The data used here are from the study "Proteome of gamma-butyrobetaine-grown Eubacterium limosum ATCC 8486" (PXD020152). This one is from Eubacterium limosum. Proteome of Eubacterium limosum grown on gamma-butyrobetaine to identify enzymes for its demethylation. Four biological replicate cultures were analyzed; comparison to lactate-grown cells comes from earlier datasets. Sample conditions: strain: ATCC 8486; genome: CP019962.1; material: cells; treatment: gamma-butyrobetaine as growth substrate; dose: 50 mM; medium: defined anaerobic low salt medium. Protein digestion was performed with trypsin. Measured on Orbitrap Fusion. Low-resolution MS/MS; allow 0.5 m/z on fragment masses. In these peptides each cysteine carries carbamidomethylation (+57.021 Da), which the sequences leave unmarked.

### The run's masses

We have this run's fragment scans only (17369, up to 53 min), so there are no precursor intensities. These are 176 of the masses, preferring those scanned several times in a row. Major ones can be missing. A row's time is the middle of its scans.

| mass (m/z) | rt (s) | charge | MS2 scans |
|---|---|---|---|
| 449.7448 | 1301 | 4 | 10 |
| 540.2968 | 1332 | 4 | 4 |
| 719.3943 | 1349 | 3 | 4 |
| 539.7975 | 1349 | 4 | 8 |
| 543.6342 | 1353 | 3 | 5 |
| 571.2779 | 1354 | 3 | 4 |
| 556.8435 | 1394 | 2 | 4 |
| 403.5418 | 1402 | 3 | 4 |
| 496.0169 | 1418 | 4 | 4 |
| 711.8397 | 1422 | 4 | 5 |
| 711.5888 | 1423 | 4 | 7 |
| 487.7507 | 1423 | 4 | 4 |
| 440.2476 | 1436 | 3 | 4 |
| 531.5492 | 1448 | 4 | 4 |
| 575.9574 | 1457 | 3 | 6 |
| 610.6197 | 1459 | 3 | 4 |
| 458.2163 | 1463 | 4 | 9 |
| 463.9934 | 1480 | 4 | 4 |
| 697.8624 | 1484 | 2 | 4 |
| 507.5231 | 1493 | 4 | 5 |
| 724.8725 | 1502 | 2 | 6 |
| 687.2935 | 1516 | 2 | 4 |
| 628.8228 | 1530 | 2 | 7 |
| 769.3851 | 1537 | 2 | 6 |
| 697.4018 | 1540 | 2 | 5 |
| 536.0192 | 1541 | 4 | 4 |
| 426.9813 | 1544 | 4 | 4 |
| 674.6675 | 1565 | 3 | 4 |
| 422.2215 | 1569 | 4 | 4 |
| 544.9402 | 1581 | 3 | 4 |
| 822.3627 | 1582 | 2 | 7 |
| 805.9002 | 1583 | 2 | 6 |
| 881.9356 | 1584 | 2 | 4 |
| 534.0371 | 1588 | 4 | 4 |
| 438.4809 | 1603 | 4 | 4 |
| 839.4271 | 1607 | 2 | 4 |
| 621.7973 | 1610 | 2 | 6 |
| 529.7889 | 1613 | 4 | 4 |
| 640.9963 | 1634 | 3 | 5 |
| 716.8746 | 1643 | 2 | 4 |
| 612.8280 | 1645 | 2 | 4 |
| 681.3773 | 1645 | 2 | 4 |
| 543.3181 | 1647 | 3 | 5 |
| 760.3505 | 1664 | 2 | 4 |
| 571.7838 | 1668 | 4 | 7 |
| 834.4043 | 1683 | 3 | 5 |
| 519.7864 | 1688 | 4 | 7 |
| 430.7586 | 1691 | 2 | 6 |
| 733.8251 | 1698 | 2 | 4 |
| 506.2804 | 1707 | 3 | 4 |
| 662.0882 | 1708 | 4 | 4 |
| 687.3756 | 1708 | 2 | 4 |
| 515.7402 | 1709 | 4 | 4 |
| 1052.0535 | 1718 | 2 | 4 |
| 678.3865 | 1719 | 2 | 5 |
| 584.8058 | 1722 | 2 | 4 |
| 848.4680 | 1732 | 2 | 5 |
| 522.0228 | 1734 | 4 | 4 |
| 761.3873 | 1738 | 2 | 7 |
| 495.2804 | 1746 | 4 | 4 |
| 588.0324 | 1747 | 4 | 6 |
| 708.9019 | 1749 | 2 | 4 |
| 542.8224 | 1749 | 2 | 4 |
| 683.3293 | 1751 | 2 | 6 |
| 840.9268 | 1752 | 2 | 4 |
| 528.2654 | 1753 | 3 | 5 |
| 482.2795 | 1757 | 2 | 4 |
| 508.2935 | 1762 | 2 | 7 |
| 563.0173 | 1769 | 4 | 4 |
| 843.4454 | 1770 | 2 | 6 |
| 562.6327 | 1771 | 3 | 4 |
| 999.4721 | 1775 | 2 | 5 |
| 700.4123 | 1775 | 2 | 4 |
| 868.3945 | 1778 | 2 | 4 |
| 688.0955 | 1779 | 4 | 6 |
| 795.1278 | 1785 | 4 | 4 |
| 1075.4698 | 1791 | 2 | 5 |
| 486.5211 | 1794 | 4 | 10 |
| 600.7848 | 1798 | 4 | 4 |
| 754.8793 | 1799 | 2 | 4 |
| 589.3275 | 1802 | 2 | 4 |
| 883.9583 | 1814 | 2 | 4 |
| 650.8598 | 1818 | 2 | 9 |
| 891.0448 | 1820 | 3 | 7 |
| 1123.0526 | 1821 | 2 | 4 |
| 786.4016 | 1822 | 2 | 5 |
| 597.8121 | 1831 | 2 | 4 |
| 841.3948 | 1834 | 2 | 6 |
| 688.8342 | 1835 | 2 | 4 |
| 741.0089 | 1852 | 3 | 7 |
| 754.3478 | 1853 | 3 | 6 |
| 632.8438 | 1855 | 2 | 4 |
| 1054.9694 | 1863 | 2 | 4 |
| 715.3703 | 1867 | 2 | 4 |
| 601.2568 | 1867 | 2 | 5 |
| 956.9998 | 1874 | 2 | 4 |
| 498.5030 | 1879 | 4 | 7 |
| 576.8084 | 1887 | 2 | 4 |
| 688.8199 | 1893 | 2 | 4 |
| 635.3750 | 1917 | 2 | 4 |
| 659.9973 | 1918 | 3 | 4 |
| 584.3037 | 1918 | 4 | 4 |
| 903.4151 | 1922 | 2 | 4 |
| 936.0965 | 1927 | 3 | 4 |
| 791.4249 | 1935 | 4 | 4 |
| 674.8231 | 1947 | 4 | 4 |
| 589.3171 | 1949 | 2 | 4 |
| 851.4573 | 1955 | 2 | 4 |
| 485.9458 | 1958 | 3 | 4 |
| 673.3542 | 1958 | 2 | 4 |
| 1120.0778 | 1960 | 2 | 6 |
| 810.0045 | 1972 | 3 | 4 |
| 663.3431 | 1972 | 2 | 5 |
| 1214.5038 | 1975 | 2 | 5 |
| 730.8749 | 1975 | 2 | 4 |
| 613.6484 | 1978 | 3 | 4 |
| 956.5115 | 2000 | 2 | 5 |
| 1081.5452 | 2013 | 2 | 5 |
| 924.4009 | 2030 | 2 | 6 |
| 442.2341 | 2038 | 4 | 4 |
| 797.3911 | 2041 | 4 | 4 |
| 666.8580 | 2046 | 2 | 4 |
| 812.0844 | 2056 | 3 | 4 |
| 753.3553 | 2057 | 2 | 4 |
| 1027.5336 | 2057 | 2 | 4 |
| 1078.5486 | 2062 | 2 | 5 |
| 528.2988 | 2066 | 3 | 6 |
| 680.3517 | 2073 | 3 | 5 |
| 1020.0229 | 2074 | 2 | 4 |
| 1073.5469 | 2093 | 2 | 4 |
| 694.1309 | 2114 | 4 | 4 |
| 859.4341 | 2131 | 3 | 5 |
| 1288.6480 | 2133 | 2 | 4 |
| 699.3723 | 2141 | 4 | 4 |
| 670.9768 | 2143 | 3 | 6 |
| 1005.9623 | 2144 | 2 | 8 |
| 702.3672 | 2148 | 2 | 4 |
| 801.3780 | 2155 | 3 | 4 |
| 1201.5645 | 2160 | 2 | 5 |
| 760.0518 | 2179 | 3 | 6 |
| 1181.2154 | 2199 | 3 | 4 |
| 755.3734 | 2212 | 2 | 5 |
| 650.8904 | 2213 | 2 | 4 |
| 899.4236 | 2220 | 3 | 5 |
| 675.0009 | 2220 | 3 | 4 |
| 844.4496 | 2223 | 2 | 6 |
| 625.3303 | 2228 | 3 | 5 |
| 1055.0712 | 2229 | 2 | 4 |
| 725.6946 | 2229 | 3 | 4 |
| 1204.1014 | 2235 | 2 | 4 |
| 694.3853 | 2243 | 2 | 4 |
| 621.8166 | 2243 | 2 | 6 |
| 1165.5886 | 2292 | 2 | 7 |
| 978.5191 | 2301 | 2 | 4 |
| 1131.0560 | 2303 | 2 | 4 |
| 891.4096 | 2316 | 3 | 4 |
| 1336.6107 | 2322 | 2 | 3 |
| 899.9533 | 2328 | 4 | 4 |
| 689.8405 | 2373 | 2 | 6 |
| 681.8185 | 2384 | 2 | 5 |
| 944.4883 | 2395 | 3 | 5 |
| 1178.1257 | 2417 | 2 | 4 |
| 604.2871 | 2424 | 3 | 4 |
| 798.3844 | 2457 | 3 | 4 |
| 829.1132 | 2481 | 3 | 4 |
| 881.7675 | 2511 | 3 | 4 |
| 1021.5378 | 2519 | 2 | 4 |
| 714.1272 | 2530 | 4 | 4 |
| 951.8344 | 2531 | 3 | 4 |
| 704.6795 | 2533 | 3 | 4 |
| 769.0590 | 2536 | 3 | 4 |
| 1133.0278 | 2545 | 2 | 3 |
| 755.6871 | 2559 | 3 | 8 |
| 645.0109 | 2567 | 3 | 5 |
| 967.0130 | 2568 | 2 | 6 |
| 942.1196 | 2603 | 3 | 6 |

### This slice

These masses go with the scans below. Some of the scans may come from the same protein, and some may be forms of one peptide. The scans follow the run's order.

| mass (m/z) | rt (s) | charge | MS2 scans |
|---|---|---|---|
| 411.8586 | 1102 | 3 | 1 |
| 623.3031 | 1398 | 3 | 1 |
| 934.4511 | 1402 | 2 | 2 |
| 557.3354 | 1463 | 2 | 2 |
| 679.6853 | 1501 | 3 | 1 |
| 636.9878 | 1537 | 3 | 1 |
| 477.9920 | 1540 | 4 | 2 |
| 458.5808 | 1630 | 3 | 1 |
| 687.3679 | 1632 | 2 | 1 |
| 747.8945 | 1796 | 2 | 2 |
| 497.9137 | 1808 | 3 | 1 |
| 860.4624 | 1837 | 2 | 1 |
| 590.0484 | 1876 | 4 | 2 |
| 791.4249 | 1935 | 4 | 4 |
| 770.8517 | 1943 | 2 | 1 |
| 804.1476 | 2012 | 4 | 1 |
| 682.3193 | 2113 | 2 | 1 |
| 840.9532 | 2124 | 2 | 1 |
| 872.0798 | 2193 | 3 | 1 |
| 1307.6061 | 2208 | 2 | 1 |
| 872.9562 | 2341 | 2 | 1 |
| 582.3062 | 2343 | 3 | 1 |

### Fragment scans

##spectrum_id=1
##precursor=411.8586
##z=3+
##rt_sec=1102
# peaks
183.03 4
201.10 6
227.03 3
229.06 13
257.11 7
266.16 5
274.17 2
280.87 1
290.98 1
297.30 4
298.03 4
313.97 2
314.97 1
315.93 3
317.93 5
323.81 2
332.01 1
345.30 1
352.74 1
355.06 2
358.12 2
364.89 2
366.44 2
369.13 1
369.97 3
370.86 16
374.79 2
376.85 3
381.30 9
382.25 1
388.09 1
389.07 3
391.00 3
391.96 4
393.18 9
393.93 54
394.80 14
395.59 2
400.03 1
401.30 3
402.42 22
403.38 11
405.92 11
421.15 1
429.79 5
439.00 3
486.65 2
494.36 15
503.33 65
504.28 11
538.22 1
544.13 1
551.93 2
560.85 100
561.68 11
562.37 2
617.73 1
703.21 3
Candidate: IDEDDDEKVR - 0.99
Annotation:
402.42 y3
266.16 y4²⁺
381.30 y6²⁺
439.00 y7²⁺
503.33 y8²⁺
560.85 y9²⁺
229.06 b2
703.21 b6
494.36 y8-H2O²⁺
201.10 a2
405.92 prec-H2O³⁺

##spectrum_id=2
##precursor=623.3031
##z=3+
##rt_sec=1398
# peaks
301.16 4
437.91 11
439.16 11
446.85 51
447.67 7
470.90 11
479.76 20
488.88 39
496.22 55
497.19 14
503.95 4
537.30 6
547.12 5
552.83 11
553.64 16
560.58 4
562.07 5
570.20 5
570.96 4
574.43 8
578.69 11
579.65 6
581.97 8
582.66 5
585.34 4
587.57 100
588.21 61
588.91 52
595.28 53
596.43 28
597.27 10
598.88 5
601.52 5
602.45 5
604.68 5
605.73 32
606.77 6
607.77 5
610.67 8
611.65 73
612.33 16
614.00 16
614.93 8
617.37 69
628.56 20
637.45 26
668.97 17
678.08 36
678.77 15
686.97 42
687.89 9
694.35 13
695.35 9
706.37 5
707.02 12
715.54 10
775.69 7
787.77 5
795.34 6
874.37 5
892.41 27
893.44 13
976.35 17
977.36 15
Candidate: YHASSGTTGNPTVVGYTR - 0.99
Annotation:
439.16 y3
496.22 y4
595.28 y5
694.35 y6
795.34 y7
892.41 y8
446.85 y8²⁺
503.95 y9²⁺
301.16 b2
976.35 b10
488.88 b10²⁺
537.30 b11²⁺
587.57 b12²⁺
637.45 b13²⁺
686.97 b14²⁺
715.54 b15²⁺
874.37 y8-H2O
479.76 b10-H2O²⁺
578.69 b12-H2O²⁺
617.37 prec-H2O³⁺
497.19 y4+i
893.44 y8+i

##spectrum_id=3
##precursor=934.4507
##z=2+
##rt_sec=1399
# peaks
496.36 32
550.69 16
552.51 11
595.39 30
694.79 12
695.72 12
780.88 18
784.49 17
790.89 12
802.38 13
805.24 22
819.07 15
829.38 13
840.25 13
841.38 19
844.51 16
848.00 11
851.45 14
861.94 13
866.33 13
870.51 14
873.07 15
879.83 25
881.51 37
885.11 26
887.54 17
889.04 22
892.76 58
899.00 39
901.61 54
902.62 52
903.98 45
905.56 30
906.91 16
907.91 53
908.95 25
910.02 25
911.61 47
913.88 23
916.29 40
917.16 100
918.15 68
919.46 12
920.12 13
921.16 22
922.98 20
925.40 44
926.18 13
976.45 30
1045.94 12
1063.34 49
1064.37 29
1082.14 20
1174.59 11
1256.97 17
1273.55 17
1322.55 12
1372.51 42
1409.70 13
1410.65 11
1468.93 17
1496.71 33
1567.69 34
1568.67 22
Same neutral mass as scan 2, in a different charge state and at about the same time. Shared peaks include scan 2's b10, y4, y5 and y8.
Candidate: YHASSGTTGNPTVVGYTR - 0.99
Annotation:
496.36 y4
595.39 y5
892.76 y8
1063.34 y10
1322.55 y13
1409.70 y14
1496.71 y15
1567.69 y16
784.49 y16²⁺
805.24 b8
976.45 b10
1174.59 b12
1273.55 b13
1372.51 b14
925.40 prec-H2O²⁺
1064.37 y10+i
1410.65 y14+i
1568.67 y16+i

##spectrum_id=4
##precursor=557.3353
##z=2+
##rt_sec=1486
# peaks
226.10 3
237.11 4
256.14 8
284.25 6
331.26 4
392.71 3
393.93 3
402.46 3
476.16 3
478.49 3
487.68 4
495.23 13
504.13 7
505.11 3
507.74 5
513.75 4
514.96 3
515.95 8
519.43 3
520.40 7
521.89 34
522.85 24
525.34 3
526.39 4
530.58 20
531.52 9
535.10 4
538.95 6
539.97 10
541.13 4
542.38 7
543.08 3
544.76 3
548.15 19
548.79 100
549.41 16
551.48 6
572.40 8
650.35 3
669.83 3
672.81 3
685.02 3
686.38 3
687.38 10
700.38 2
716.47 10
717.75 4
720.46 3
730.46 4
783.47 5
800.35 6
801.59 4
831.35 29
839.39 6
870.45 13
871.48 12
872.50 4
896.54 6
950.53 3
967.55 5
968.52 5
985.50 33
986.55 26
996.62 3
Candidate: ALELLGKNGAK - 0.80
Annotation:
687.38 y7
800.35 y8
521.89 y10²⁺
839.39 b8
896.54 b9
967.55 b10
783.47 y8-NH3
950.53 b10-NH3
548.15 prec-H2O²⁺

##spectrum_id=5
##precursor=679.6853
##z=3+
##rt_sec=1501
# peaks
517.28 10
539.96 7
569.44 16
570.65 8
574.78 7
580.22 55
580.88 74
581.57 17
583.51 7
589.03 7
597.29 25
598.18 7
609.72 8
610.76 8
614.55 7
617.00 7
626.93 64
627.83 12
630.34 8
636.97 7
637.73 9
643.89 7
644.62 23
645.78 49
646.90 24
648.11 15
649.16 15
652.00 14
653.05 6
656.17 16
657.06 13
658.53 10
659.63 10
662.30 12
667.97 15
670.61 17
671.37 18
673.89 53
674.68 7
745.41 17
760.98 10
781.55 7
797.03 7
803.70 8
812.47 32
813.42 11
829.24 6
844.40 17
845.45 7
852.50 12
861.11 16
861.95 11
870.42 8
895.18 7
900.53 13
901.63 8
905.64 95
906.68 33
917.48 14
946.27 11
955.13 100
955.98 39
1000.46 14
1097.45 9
Candidate: KVADYAHDHGVVVEAELGK - 0.99
Annotation:
517.28 y5
745.41 y7
844.40 y8
1000.46 y10
569.44 y11²⁺
626.93 y12²⁺
812.47 y15²⁺
580.22 y16³⁺
905.64 y17²⁺
955.13 y18²⁺
900.53 b8
597.29 b11²⁺
760.98 b14²⁺
917.48 b17²⁺
630.34 b6-H2O
861.11 b16²⁺ or y16-H2O²⁺
673.89 prec-H2O³⁺
845.45 y8+i
901.63 b8+i

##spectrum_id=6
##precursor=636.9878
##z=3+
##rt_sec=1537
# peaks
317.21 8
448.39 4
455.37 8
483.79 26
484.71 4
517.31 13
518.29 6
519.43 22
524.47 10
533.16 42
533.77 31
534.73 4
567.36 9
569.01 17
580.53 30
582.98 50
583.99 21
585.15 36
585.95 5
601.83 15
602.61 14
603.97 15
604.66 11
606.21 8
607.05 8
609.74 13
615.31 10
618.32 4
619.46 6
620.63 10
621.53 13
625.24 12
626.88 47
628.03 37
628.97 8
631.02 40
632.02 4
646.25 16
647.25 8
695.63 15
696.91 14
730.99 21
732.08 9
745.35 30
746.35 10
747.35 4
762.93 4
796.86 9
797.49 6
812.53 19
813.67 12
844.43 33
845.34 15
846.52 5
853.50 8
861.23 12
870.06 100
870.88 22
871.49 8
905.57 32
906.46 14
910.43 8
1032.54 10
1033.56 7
Relative to scan 5, this peptide measures about 128.09 Da lighter. Recurring here: scan 5's y5, y7, y8, y12²⁺, y15²⁺, y16³⁺ and y17²⁺. Moved by the same mass, divided by the ion's charge: scan 5's b11²⁺ to 533.16 (b10²⁺ here), b14²⁺ to 696.91 (b13²⁺ here), b17²⁺ to 853.50 (b16²⁺ here).
Candidate: VADYAHDHGVVVEAELGK - 0.99
Annotation:
317.21 y3
517.31 y5
646.25 y6
745.35 y7
844.43 y8
626.88 y12²⁺
695.63 y13²⁺
730.99 y14²⁺
812.53 y15²⁺
870.06 y16²⁺
580.53 y16³⁺
905.57 y17²⁺
455.37 b8²⁺
483.79 b9²⁺
533.16 b10²⁺
582.98 b11²⁺
696.91 b13²⁺
796.86 b15²⁺
853.50 b16²⁺
631.02 prec-H2O³⁺
518.29 y5+i
647.25 y6+i
746.35 y7+i
845.34 y8+i

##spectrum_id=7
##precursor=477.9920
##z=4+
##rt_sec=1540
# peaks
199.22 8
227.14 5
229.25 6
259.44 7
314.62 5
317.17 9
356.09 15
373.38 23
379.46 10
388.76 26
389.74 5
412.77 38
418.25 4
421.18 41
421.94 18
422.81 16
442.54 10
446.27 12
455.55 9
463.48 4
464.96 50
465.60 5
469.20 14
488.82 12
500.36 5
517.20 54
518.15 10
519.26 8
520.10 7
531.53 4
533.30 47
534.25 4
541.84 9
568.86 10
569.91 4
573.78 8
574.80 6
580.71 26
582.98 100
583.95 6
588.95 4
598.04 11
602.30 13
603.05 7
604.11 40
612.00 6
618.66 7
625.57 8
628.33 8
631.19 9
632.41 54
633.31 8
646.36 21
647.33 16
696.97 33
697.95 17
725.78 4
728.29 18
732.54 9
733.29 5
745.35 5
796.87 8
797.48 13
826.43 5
The same neutral mass as scan 6, at another charge and at about the same time. The peaks in common include scan 6's b10²⁺, b11²⁺, b13²⁺, b15²⁺, y3, y5, y6 and y7.
Candidate: VADYAHDHGVVVEAELGK - 0.99
Annotation:
317.17 y3
446.27 y4
517.20 y5
646.36 y6
745.35 y7
373.38 y7²⁺
604.11 y17³⁺
455.55 b8²⁺
533.30 b10²⁺
356.09 b10³⁺
582.98 b11²⁺
632.41 b12²⁺
696.97 b13²⁺
464.96 b13³⁺
732.54 b14²⁺
488.82 b14³⁺
796.87 b15²⁺
628.33 y6-H2O
826.43 y8-H2O
573.78 b11-H2O²⁺
518.15 y5+i

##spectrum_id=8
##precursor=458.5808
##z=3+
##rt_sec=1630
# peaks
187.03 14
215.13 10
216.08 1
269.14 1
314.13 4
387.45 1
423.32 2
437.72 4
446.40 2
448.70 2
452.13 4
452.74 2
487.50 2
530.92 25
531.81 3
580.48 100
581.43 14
Candidate: DVVSVIEVDKDR - 0.90
Annotation:
437.72 y7²⁺
530.92 y9²⁺
580.48 y10²⁺
215.13 b2
314.13 b3
187.03 a2
452.74 prec-H2O³⁺

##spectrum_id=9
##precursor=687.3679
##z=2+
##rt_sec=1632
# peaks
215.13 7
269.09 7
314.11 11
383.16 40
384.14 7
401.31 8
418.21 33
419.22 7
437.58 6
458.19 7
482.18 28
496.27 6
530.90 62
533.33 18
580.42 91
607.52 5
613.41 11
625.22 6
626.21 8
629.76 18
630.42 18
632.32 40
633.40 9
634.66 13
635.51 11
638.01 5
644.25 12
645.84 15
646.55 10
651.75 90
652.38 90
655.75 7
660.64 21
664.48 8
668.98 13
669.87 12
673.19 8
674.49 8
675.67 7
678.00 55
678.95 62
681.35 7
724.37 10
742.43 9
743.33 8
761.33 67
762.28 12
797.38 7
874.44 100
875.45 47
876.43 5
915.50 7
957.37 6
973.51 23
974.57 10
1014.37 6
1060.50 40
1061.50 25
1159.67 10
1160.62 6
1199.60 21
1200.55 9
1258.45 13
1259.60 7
The same neutral mass as scan 8, in a different charge state and at about the same time. The peaks in common include that scan's b2, b3, y9²⁺ and y10²⁺.
Candidate: DVVSVIEVDKDR - 0.99
Annotation:
418.21 y3
533.33 y4
632.32 y5
761.33 y6
874.44 y7
973.51 y8
1060.50 y9
530.90 y9²⁺
1159.67 y10
580.42 y10²⁺
629.76 y11²⁺
215.13 b2
314.11 b3
401.31 b4
613.41 b6
742.43 b7
1199.60 b11
383.16 b4-H2O
482.18 b5-H2O
724.37 b7-H2O
678.00 prec-H2O²⁺
419.22 y3+i
633.40 y5+i
762.28 y6+i
875.45 y7+i
974.57 y8+i
1061.50 y9+i
1160.62 y10+i
1200.55 b11+i

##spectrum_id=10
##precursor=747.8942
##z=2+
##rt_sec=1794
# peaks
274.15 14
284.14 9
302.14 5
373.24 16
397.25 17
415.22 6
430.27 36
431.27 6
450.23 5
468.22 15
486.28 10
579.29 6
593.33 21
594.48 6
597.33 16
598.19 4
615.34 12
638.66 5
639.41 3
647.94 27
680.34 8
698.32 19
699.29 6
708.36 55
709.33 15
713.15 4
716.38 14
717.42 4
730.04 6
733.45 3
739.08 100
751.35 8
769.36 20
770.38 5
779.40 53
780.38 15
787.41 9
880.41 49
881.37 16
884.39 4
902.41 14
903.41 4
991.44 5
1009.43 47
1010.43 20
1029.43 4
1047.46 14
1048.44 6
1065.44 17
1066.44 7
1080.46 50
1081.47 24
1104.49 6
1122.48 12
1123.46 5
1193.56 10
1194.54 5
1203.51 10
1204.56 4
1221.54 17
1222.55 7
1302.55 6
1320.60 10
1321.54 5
Candidate: SLTIAETADYGVVR - 0.99
Annotation:
373.24 y3
430.27 y4
593.33 y5
708.36 y6
779.40 y7
880.41 y8
1009.43 y9
1080.46 y10
1193.56 y11
647.94 y12²⁺
302.14 b3
415.22 b4
486.28 b5
615.34 b6
716.38 b7
787.41 b8
902.41 b9
1065.44 b10
1122.48 b11
1221.54 b12
1320.60 b13
991.44 y9-H2O
284.14 b3-H2O
397.25 b4-H2O
468.22 b5-H2O
597.33 b6-H2O
698.32 b7-H2O
769.36 b8-H2O
884.39 b9-H2O
1047.46 b10-H2O
1104.49 b11-H2O
1203.51 b12-H2O
1302.55 b13-H2O
274.15 y2 or a3
739.08 prec-H2O²⁺
431.27 y4+i
594.48 y5+i
598.19 b6-H2O+i
699.29 b7-H2O+i
709.33 y6+i
717.42 b7+i
780.38 y7+i
881.37 y8+i
903.41 b9+i
1010.43 y9+i
1048.44 b10-H2O+i
1066.44 b10+i
1081.47 y10+i
1123.46 b11+i
1194.54 y11+i
1222.55 b12+i
1321.54 b13+i

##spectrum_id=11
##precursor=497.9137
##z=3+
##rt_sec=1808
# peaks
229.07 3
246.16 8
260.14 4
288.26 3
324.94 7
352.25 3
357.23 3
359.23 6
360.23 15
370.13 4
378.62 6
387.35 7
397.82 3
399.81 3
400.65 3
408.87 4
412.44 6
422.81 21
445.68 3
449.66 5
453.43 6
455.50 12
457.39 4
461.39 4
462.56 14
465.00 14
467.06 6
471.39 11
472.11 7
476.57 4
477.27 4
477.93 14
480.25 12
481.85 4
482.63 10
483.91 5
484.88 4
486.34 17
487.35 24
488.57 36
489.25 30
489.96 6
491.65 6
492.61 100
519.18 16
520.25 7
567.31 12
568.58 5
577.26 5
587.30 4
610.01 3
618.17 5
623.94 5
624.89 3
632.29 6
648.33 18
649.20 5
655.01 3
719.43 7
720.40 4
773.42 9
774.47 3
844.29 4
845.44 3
Candidate: KDLETWAECIAR - 0.99
Annotation:
246.16 y2
359.23 y3
519.18 y4
648.33 y5
719.43 y6
360.23 y6²⁺
357.23 b3
486.34 b4
587.30 b5
773.42 b6
422.81 b7²⁺
487.35 b8²⁺
567.31 b9²⁺
520.25 y4+i
649.20 y5+i
720.40 y6+i
774.47 b6+i

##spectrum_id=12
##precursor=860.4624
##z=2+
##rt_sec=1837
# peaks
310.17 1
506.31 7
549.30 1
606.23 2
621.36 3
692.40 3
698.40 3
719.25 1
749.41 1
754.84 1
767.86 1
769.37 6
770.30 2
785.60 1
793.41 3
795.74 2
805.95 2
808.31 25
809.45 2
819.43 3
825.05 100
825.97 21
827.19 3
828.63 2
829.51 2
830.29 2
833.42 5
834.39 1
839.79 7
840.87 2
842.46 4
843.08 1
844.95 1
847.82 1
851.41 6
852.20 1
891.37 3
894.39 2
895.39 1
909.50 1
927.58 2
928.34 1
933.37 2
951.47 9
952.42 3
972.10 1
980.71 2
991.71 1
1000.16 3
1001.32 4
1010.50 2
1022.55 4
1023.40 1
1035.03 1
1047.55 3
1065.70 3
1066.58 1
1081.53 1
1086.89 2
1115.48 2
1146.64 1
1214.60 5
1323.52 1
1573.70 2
Candidate: IALVSDVAGTTADPVYK - 0.99
Annotation:
310.17 y2
506.31 y4
621.36 y5
692.40 y6
793.41 y7
951.47 y9
1022.55 y10
698.40 b7
769.37 b8
1214.60 b13
808.31 b9-H2O
1010.50 b11-H2O
851.41 prec-H2O²⁺
770.30 b8+i
809.45 b9-H2O+i
952.42 y9+i
1023.40 y10+i

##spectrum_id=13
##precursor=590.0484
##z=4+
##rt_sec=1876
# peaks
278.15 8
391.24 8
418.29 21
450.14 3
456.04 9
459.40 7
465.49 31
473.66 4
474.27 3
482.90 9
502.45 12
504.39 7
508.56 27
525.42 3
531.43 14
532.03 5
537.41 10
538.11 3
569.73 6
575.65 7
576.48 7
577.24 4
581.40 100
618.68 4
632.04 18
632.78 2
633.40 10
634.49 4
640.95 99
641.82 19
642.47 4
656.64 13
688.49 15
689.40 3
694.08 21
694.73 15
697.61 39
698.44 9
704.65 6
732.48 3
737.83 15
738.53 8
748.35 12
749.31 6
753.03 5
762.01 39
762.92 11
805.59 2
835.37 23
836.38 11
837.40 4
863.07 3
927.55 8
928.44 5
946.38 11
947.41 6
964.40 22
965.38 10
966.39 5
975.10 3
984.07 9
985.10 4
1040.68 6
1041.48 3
Candidate: EVFDKEPHANLLESDELLMK - 0.99
Annotation:
278.15 y2
391.24 y3
504.39 y4
633.40 y5
835.37 y7
418.29 y7²⁺
964.40 y8
640.95 b11²⁺
697.61 b12²⁺
465.49 b12³⁺
762.01 b13²⁺
508.56 b13³⁺
863.07 b15²⁺
927.55 b16²⁺
984.07 b17²⁺
1040.68 b18²⁺
694.08 b18³⁺
946.38 y8-H2O
482.90 y8²⁺ or b8-H2O²⁺
537.41 y14³⁺ or b14³⁺
688.49 y12²⁺ or b12-H2O²⁺
748.35 y6 or b6
634.49 y5+i
836.38 y7+i

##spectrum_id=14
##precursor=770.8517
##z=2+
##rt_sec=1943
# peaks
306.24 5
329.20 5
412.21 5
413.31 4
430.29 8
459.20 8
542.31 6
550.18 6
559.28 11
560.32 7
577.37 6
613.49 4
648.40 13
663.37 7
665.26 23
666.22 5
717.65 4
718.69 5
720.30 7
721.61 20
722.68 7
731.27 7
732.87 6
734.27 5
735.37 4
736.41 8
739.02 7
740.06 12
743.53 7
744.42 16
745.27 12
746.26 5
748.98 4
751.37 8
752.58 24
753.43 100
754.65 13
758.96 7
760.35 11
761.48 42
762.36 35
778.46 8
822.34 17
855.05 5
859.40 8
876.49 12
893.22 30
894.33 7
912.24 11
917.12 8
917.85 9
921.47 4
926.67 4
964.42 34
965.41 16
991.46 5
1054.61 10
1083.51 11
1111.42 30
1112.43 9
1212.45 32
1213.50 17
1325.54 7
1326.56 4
Candidate: TNITFADIDDEMR - 0.99
Annotation:
306.24 y2
550.18 y4
665.26 y5
778.46 y6
893.22 y7
964.42 y8
1111.42 y9
1212.45 y10
1325.54 y11
663.37 y11²⁺
720.30 y12²⁺
329.20 b3
430.29 b4
577.37 b5
648.40 b6
876.49 b8
991.46 b9
760.35 y6-H2O
412.21 b4-H2O
559.28 b5-H2O
859.40 b8-NH3
761.48 prec-H2O²⁺
666.22 y5+i
894.33 y7+i
965.41 y8+i
1112.43 y9+i
1213.50 y10+i
1326.56 y11+i

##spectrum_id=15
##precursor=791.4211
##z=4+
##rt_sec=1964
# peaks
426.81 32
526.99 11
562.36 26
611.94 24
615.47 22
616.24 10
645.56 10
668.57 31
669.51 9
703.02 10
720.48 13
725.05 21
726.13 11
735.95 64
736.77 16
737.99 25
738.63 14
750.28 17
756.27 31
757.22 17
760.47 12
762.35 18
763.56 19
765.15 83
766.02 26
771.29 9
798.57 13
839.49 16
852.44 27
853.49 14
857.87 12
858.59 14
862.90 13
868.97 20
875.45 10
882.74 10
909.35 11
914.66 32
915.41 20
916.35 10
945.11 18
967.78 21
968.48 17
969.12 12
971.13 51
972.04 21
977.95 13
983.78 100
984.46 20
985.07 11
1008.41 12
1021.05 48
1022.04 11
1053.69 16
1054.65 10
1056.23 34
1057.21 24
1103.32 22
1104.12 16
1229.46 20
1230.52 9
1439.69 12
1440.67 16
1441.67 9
Candidate: none found

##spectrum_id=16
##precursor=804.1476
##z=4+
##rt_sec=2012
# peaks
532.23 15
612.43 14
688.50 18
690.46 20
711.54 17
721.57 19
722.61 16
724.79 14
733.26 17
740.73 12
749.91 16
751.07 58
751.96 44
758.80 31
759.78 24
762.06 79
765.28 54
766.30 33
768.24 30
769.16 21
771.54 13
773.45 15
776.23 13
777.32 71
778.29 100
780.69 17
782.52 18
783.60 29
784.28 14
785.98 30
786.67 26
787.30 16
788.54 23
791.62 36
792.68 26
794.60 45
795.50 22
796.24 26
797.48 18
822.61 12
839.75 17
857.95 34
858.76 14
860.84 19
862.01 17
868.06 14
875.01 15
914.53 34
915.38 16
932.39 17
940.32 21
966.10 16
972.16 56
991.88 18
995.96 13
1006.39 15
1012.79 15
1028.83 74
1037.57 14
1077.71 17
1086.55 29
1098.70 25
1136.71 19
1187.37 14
Candidate: KLVEAAVETTDLDICLHLDHGADFEICK as its M+1 isotope - 0.99
Annotation:
857.95 y14²⁺
914.53 y15²⁺
972.16 y16²⁺
1136.71 y19²⁺
1187.37 y20²⁺
612.43 b6
711.54 b7
749.91 b14²⁺
532.23 y4-NH3
1028.83 y17²⁺ or y27³⁺

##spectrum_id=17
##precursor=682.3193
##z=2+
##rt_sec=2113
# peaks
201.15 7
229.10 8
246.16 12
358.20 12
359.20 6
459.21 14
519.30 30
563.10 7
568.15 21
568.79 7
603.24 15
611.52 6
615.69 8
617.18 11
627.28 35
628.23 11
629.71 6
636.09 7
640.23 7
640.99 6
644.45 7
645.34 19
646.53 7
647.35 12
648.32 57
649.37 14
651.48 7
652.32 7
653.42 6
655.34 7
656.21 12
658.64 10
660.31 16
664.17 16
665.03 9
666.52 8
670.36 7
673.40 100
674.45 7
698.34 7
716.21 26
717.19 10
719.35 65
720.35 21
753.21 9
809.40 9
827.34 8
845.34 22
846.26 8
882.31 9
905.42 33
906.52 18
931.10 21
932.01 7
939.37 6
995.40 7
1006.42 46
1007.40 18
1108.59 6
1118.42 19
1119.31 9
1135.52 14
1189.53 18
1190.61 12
Compared with scan 11, the neutral mass is about 128.10 Da lighter. Recurring here: that scan's y2, y3, y4, y5 and y6. Moved by the same mass: scan 11's b3 to 229.10 (b2 here), b4 to 358.20 (b3 here), b5 to 459.21 (b4 here), b6 to 645.34 (b5 here).
Candidate: DLETWAECIAR - 0.99
Annotation:
246.16 y2
359.20 y3
519.30 y4
648.32 y5
719.35 y6
905.42 y7
1006.42 y8
1135.52 y9
229.10 b2
358.20 b3
459.21 b4
645.34 b5
716.21 b6
845.34 b7
1118.42 b9
1189.53 b10
627.28 b5-H2O
698.34 b6-H2O
827.34 b7-H2O
201.15 a2
673.40 prec-H2O²⁺
628.23 b5-H2O+i
646.53 b5+i
649.37 y5+i
717.19 b6+i
720.35 y6+i
846.26 b7+i
906.52 y7+i
1007.40 y8+i
1119.31 b9+i
1190.61 b10+i

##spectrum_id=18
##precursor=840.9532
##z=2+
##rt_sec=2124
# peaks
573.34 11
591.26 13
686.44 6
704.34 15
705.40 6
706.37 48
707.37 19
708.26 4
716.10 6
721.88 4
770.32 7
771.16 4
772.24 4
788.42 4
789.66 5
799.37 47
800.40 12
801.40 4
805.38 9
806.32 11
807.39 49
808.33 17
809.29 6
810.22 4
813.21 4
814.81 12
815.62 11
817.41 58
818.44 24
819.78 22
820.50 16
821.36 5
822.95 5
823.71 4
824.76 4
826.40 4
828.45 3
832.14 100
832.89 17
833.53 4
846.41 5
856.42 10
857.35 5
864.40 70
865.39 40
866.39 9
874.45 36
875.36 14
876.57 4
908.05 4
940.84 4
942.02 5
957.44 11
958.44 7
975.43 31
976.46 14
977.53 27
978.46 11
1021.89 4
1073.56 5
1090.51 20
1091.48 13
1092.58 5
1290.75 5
Candidate: DFGATVLIGTPSYALR - 0.90
Annotation:
706.37 y6
807.39 y7
864.40 y8
977.53 y9
1090.51 y10
1290.75 y12
591.26 b6
704.34 b7
817.41 b8
874.45 b9
975.43 b10
1073.56 y10-NH3
573.34 b6-H2O
686.44 b7-H2O
799.37 b8-H2O
856.42 b9-H2O
957.44 b10-H2O
832.14 prec-H2O²⁺
705.40 b7+i
707.37 y6+i
800.40 b8-H2O+i
808.33 y7+i
818.44 b8+i
857.35 b9-H2O+i
865.39 y8+i
875.36 b9+i
958.44 b10-H2O+i
976.46 b10+i
978.46 y9+i
1091.48 y10+i

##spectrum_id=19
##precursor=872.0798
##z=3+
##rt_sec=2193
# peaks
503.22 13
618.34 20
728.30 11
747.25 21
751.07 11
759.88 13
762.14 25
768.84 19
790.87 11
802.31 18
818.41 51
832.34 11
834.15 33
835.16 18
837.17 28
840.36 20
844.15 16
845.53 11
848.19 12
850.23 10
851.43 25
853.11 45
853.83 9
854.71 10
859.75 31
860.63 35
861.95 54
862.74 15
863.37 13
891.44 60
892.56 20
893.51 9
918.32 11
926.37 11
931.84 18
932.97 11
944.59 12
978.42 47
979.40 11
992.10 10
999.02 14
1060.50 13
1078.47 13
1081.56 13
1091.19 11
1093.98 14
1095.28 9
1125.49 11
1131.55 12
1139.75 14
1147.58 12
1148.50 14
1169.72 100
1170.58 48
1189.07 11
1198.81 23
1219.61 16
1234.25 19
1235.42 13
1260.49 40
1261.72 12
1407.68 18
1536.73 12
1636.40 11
Candidate: AFVDDDVNGTLLFEVSGSEDNIEK as its M+1 isotope - 0.99
Annotation:
503.22 y4
618.34 y5
747.25 y6
834.15 y7
891.44 y8
978.42 y9
790.87 y14²⁺
926.37 y17²⁺
1091.19 y20²⁺
1148.50 y21²⁺
762.14 b7
1147.58 b11
1260.49 b12
1407.68 b13
1536.73 b14
768.84 b14²⁺
818.41 b15²⁺
861.95 b16²⁺
1169.72 b22²⁺
1234.25 b23²⁺
1060.50 y10-NH3
759.88 b14-H2O²⁺
853.11 b16-H2O²⁺
835.16 y7+i
892.56 y8+i
979.40 y9+i

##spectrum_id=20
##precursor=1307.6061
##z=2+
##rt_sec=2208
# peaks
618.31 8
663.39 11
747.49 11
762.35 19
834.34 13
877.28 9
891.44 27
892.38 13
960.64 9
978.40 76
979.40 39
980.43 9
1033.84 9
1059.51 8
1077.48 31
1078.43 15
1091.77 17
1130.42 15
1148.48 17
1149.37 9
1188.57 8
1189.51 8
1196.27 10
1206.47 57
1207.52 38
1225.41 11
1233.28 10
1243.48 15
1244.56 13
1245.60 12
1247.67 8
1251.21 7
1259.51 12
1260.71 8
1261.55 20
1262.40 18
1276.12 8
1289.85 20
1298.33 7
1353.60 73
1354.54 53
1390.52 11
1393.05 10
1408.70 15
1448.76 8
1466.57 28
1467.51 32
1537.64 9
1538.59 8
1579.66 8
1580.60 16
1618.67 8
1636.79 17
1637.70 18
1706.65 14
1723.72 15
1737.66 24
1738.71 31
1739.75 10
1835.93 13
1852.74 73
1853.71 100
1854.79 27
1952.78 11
Candidate: AFVDDDVN[+0.9840]GTLLFEVSGSEDNIEK - 0.98
Annotation:
618.31 y5
834.34 y7
891.44 y8
978.40 y9
1077.48 y10
1206.47 y11
1353.60 y12
1466.57 y13
1579.66 y14
1852.74 y17
1091.77 y20²⁺
762.35 b7
877.28 b8
1148.48 b11
1261.55 b12
1408.70 b13
1537.64 b14
1636.79 b15
1723.72 b16
1059.51 y10-H2O
1188.57 y11-H2O
1448.76 y13-H2O
1130.42 b11-H2O
1243.48 b12-H2O
1390.52 b13-H2O
1618.67 b15-H2O
1706.65 b16-NH3
1189.51 y11-NH3 or y22-H2O²⁺
892.38 y8+i
979.40 y9+i
1078.43 y10+i
1149.37 b11+i
1207.52 y11+i
1262.40 b12+i
1354.54 y12+i
1467.51 y13+i
1538.59 b14+i
1637.70 b15+i
1853.71 y17+i

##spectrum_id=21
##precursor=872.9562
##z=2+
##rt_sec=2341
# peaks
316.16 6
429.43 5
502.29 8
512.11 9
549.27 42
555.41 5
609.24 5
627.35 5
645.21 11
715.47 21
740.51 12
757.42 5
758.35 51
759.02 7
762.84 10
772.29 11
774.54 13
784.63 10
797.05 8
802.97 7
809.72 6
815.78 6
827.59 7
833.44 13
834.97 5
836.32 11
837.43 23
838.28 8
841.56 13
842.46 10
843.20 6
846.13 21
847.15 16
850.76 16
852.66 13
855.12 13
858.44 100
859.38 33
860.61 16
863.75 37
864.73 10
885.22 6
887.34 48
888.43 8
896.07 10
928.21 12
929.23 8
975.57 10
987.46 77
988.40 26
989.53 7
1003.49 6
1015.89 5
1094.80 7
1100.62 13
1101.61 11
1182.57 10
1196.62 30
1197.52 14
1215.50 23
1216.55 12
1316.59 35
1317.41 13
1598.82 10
Candidate: SDILTDIEPLVCEIK - 0.99
Annotation:
549.27 y4
858.44 y7
987.46 y8
1100.62 y9
1215.50 y10
1316.59 y11
715.47 y12²⁺
316.16 b3
645.21 b6
758.35 b7
887.34 b8
1196.62 b11
1598.82 b14
762.84 y13-H2O²⁺
512.11 b5-H2O
627.35 b6-H2O
502.29 a5
863.75 prec-H2O²⁺
859.38 y7+i
888.43 b8+i
988.40 y8+i
1101.61 y9+i
1197.52 b11+i
1216.55 y10+i
1317.41 y11+i

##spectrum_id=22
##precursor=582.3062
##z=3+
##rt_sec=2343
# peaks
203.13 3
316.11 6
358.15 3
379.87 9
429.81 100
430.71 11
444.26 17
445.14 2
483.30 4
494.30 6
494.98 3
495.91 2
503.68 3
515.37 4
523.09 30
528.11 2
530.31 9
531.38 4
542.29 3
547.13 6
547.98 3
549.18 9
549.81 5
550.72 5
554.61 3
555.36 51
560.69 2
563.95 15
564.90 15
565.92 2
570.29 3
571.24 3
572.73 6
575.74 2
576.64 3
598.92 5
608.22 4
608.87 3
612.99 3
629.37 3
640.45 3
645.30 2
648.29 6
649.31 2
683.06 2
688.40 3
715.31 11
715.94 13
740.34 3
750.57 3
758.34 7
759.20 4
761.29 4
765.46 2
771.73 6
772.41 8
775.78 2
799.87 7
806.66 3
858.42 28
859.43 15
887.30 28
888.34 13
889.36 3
The same neutral mass as scan 21, in a different charge state and at about the same time. Recurring here: scan 21's b3, b6, b7, b8, y4, y7 and y12²⁺.
Candidate: SDILTDIEPLVCEIK - 0.99
Annotation:
549.18 y4
648.29 y5
761.29 y6
858.42 y7
429.81 y7²⁺
494.30 y8²⁺
550.72 y9²⁺
608.22 y10²⁺
715.31 y12²⁺
203.13 b2
316.11 b3
530.31 b5
645.30 b6
758.34 b7
379.87 b7²⁺
887.30 b8
444.26 b8²⁺
799.87 b14²⁺
740.34 b7-H2O
531.38 b5+i
649.31 y5+i
759.20 b7+i
859.43 y7+i
888.34 b8+i

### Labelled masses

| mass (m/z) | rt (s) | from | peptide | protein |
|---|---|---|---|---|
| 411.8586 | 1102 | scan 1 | IDEDDDEKVR | Amino acid-binding protein (A0AAC9QV75) |
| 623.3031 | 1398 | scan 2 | YHASSGTTGNPTVVGYTR | Phenylacetate-coenzyme A ligase (A0AAC9QWK8) |
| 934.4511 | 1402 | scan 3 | YHASSGTTGNPTVVGYTR | Phenylacetate-coenzyme A ligase (A0AAC9QWK8) |
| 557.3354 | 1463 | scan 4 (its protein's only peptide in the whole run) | ALELLGKNGAK (uncertain) | Trimethylamine methyltransferase (MTTB) (A0AAC9QV58), if the peptide is right (rests on one peptide) |
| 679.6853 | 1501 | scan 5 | KVADYAHDHGVVVEAELGK | Fructose-bisphosphate aldolase (A0AAC9W332) |
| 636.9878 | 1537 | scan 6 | VADYAHDHGVVVEAELGK | Fructose-bisphosphate aldolase (A0AAC9W332) |
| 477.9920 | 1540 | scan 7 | VADYAHDHGVVVEAELGK | Fructose-bisphosphate aldolase (A0AAC9W332) |
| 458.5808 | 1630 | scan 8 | DVVSVIEVDKDR | 4Fe-4S ferredoxin (A0AAC9QTU3) |
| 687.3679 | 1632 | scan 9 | DVVSVIEVDKDR | 4Fe-4S ferredoxin (A0AAC9QTU3) |
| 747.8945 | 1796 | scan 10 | SLTIAETADYGVVR | Amino acid-binding protein (A0AAC9QV75) |
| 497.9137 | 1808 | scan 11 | KDLETWAECIAR | Phenylacetate-coenzyme A ligase (A0AAC9QWK8) |
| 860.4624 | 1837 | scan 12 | IALVSDVAGTTADPVYK | hydF |
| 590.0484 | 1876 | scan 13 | EVFDKEPHANLLESDELLMK | Amino acid-binding protein (A0AAC9QV75) |
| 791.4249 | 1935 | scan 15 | unknown | - |
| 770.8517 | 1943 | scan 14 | TNITFADIDDEMR | non-specific protein-tyrosine kinase (A0ABT5UV81) |
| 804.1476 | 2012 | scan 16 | KLVEAAVETTDLDICLHLDHGADFEICK as its M+1 isotope | Fructose-bisphosphate aldolase (A0AAC9W332) |
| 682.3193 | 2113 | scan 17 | DLETWAECIAR | Phenylacetate-coenzyme A ligase (A0AAC9QWK8) |
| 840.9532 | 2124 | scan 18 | DFGATVLIGTPSYALR | Phenylacetate-coenzyme A ligase (A0AAC9QWK8) |
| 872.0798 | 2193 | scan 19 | AFVDDDVNGTLLFEVSGSEDNIEK as its M+1 isotope | 4Fe-4S ferredoxin (A0AAC9QTU3) |
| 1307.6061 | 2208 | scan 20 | AFVDDDVN[+0.9840]GTLLFEVSGSEDNIEK | 4Fe-4S ferredoxin (A0AAC9QTU3) |
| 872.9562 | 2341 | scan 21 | SDILTDIEPLVCEIK | hydF |
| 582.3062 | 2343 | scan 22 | SDILTDIEPLVCEIK | hydF |

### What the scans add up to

- Scans 1, 10 and 13: 3 peptides of Amino acid-binding protein (B2M23_12540, A0AAC9QV75). These scans cover residues 32-45 and 116-145 of its 145 residues.
- Scans 2, 3, 11, 17 and 18: 4 peptides of Phenylacetate-coenzyme A ligase (B2M23_18575, A0AAC9QWK8). These scans cover residues 86-115 and 171-186 of its 433 residues.
- Scans 5, 6, 7 and 16: 3 peptides of Fructose-bisphosphate aldolase (B2M23_09815, A0AAC9W332). These scans cover residues 64-91 and 119-137 of its 309 residues.
- Scans 8, 9, 19 and 20: 2 peptides of 4Fe-4S ferredoxin (B2M23_08230, A0AAC9QTU3). These scans cover residues 35-58 and 72-83 of its 133 residues.
- Scans 12, 21 and 22: 2 peptides of [FeFe] hydrogenase H-cluster maturation GTPase HydF (hydF, A0ABT5UMN8). These scans cover residues 36-52 and 127-141 of its 397 residues.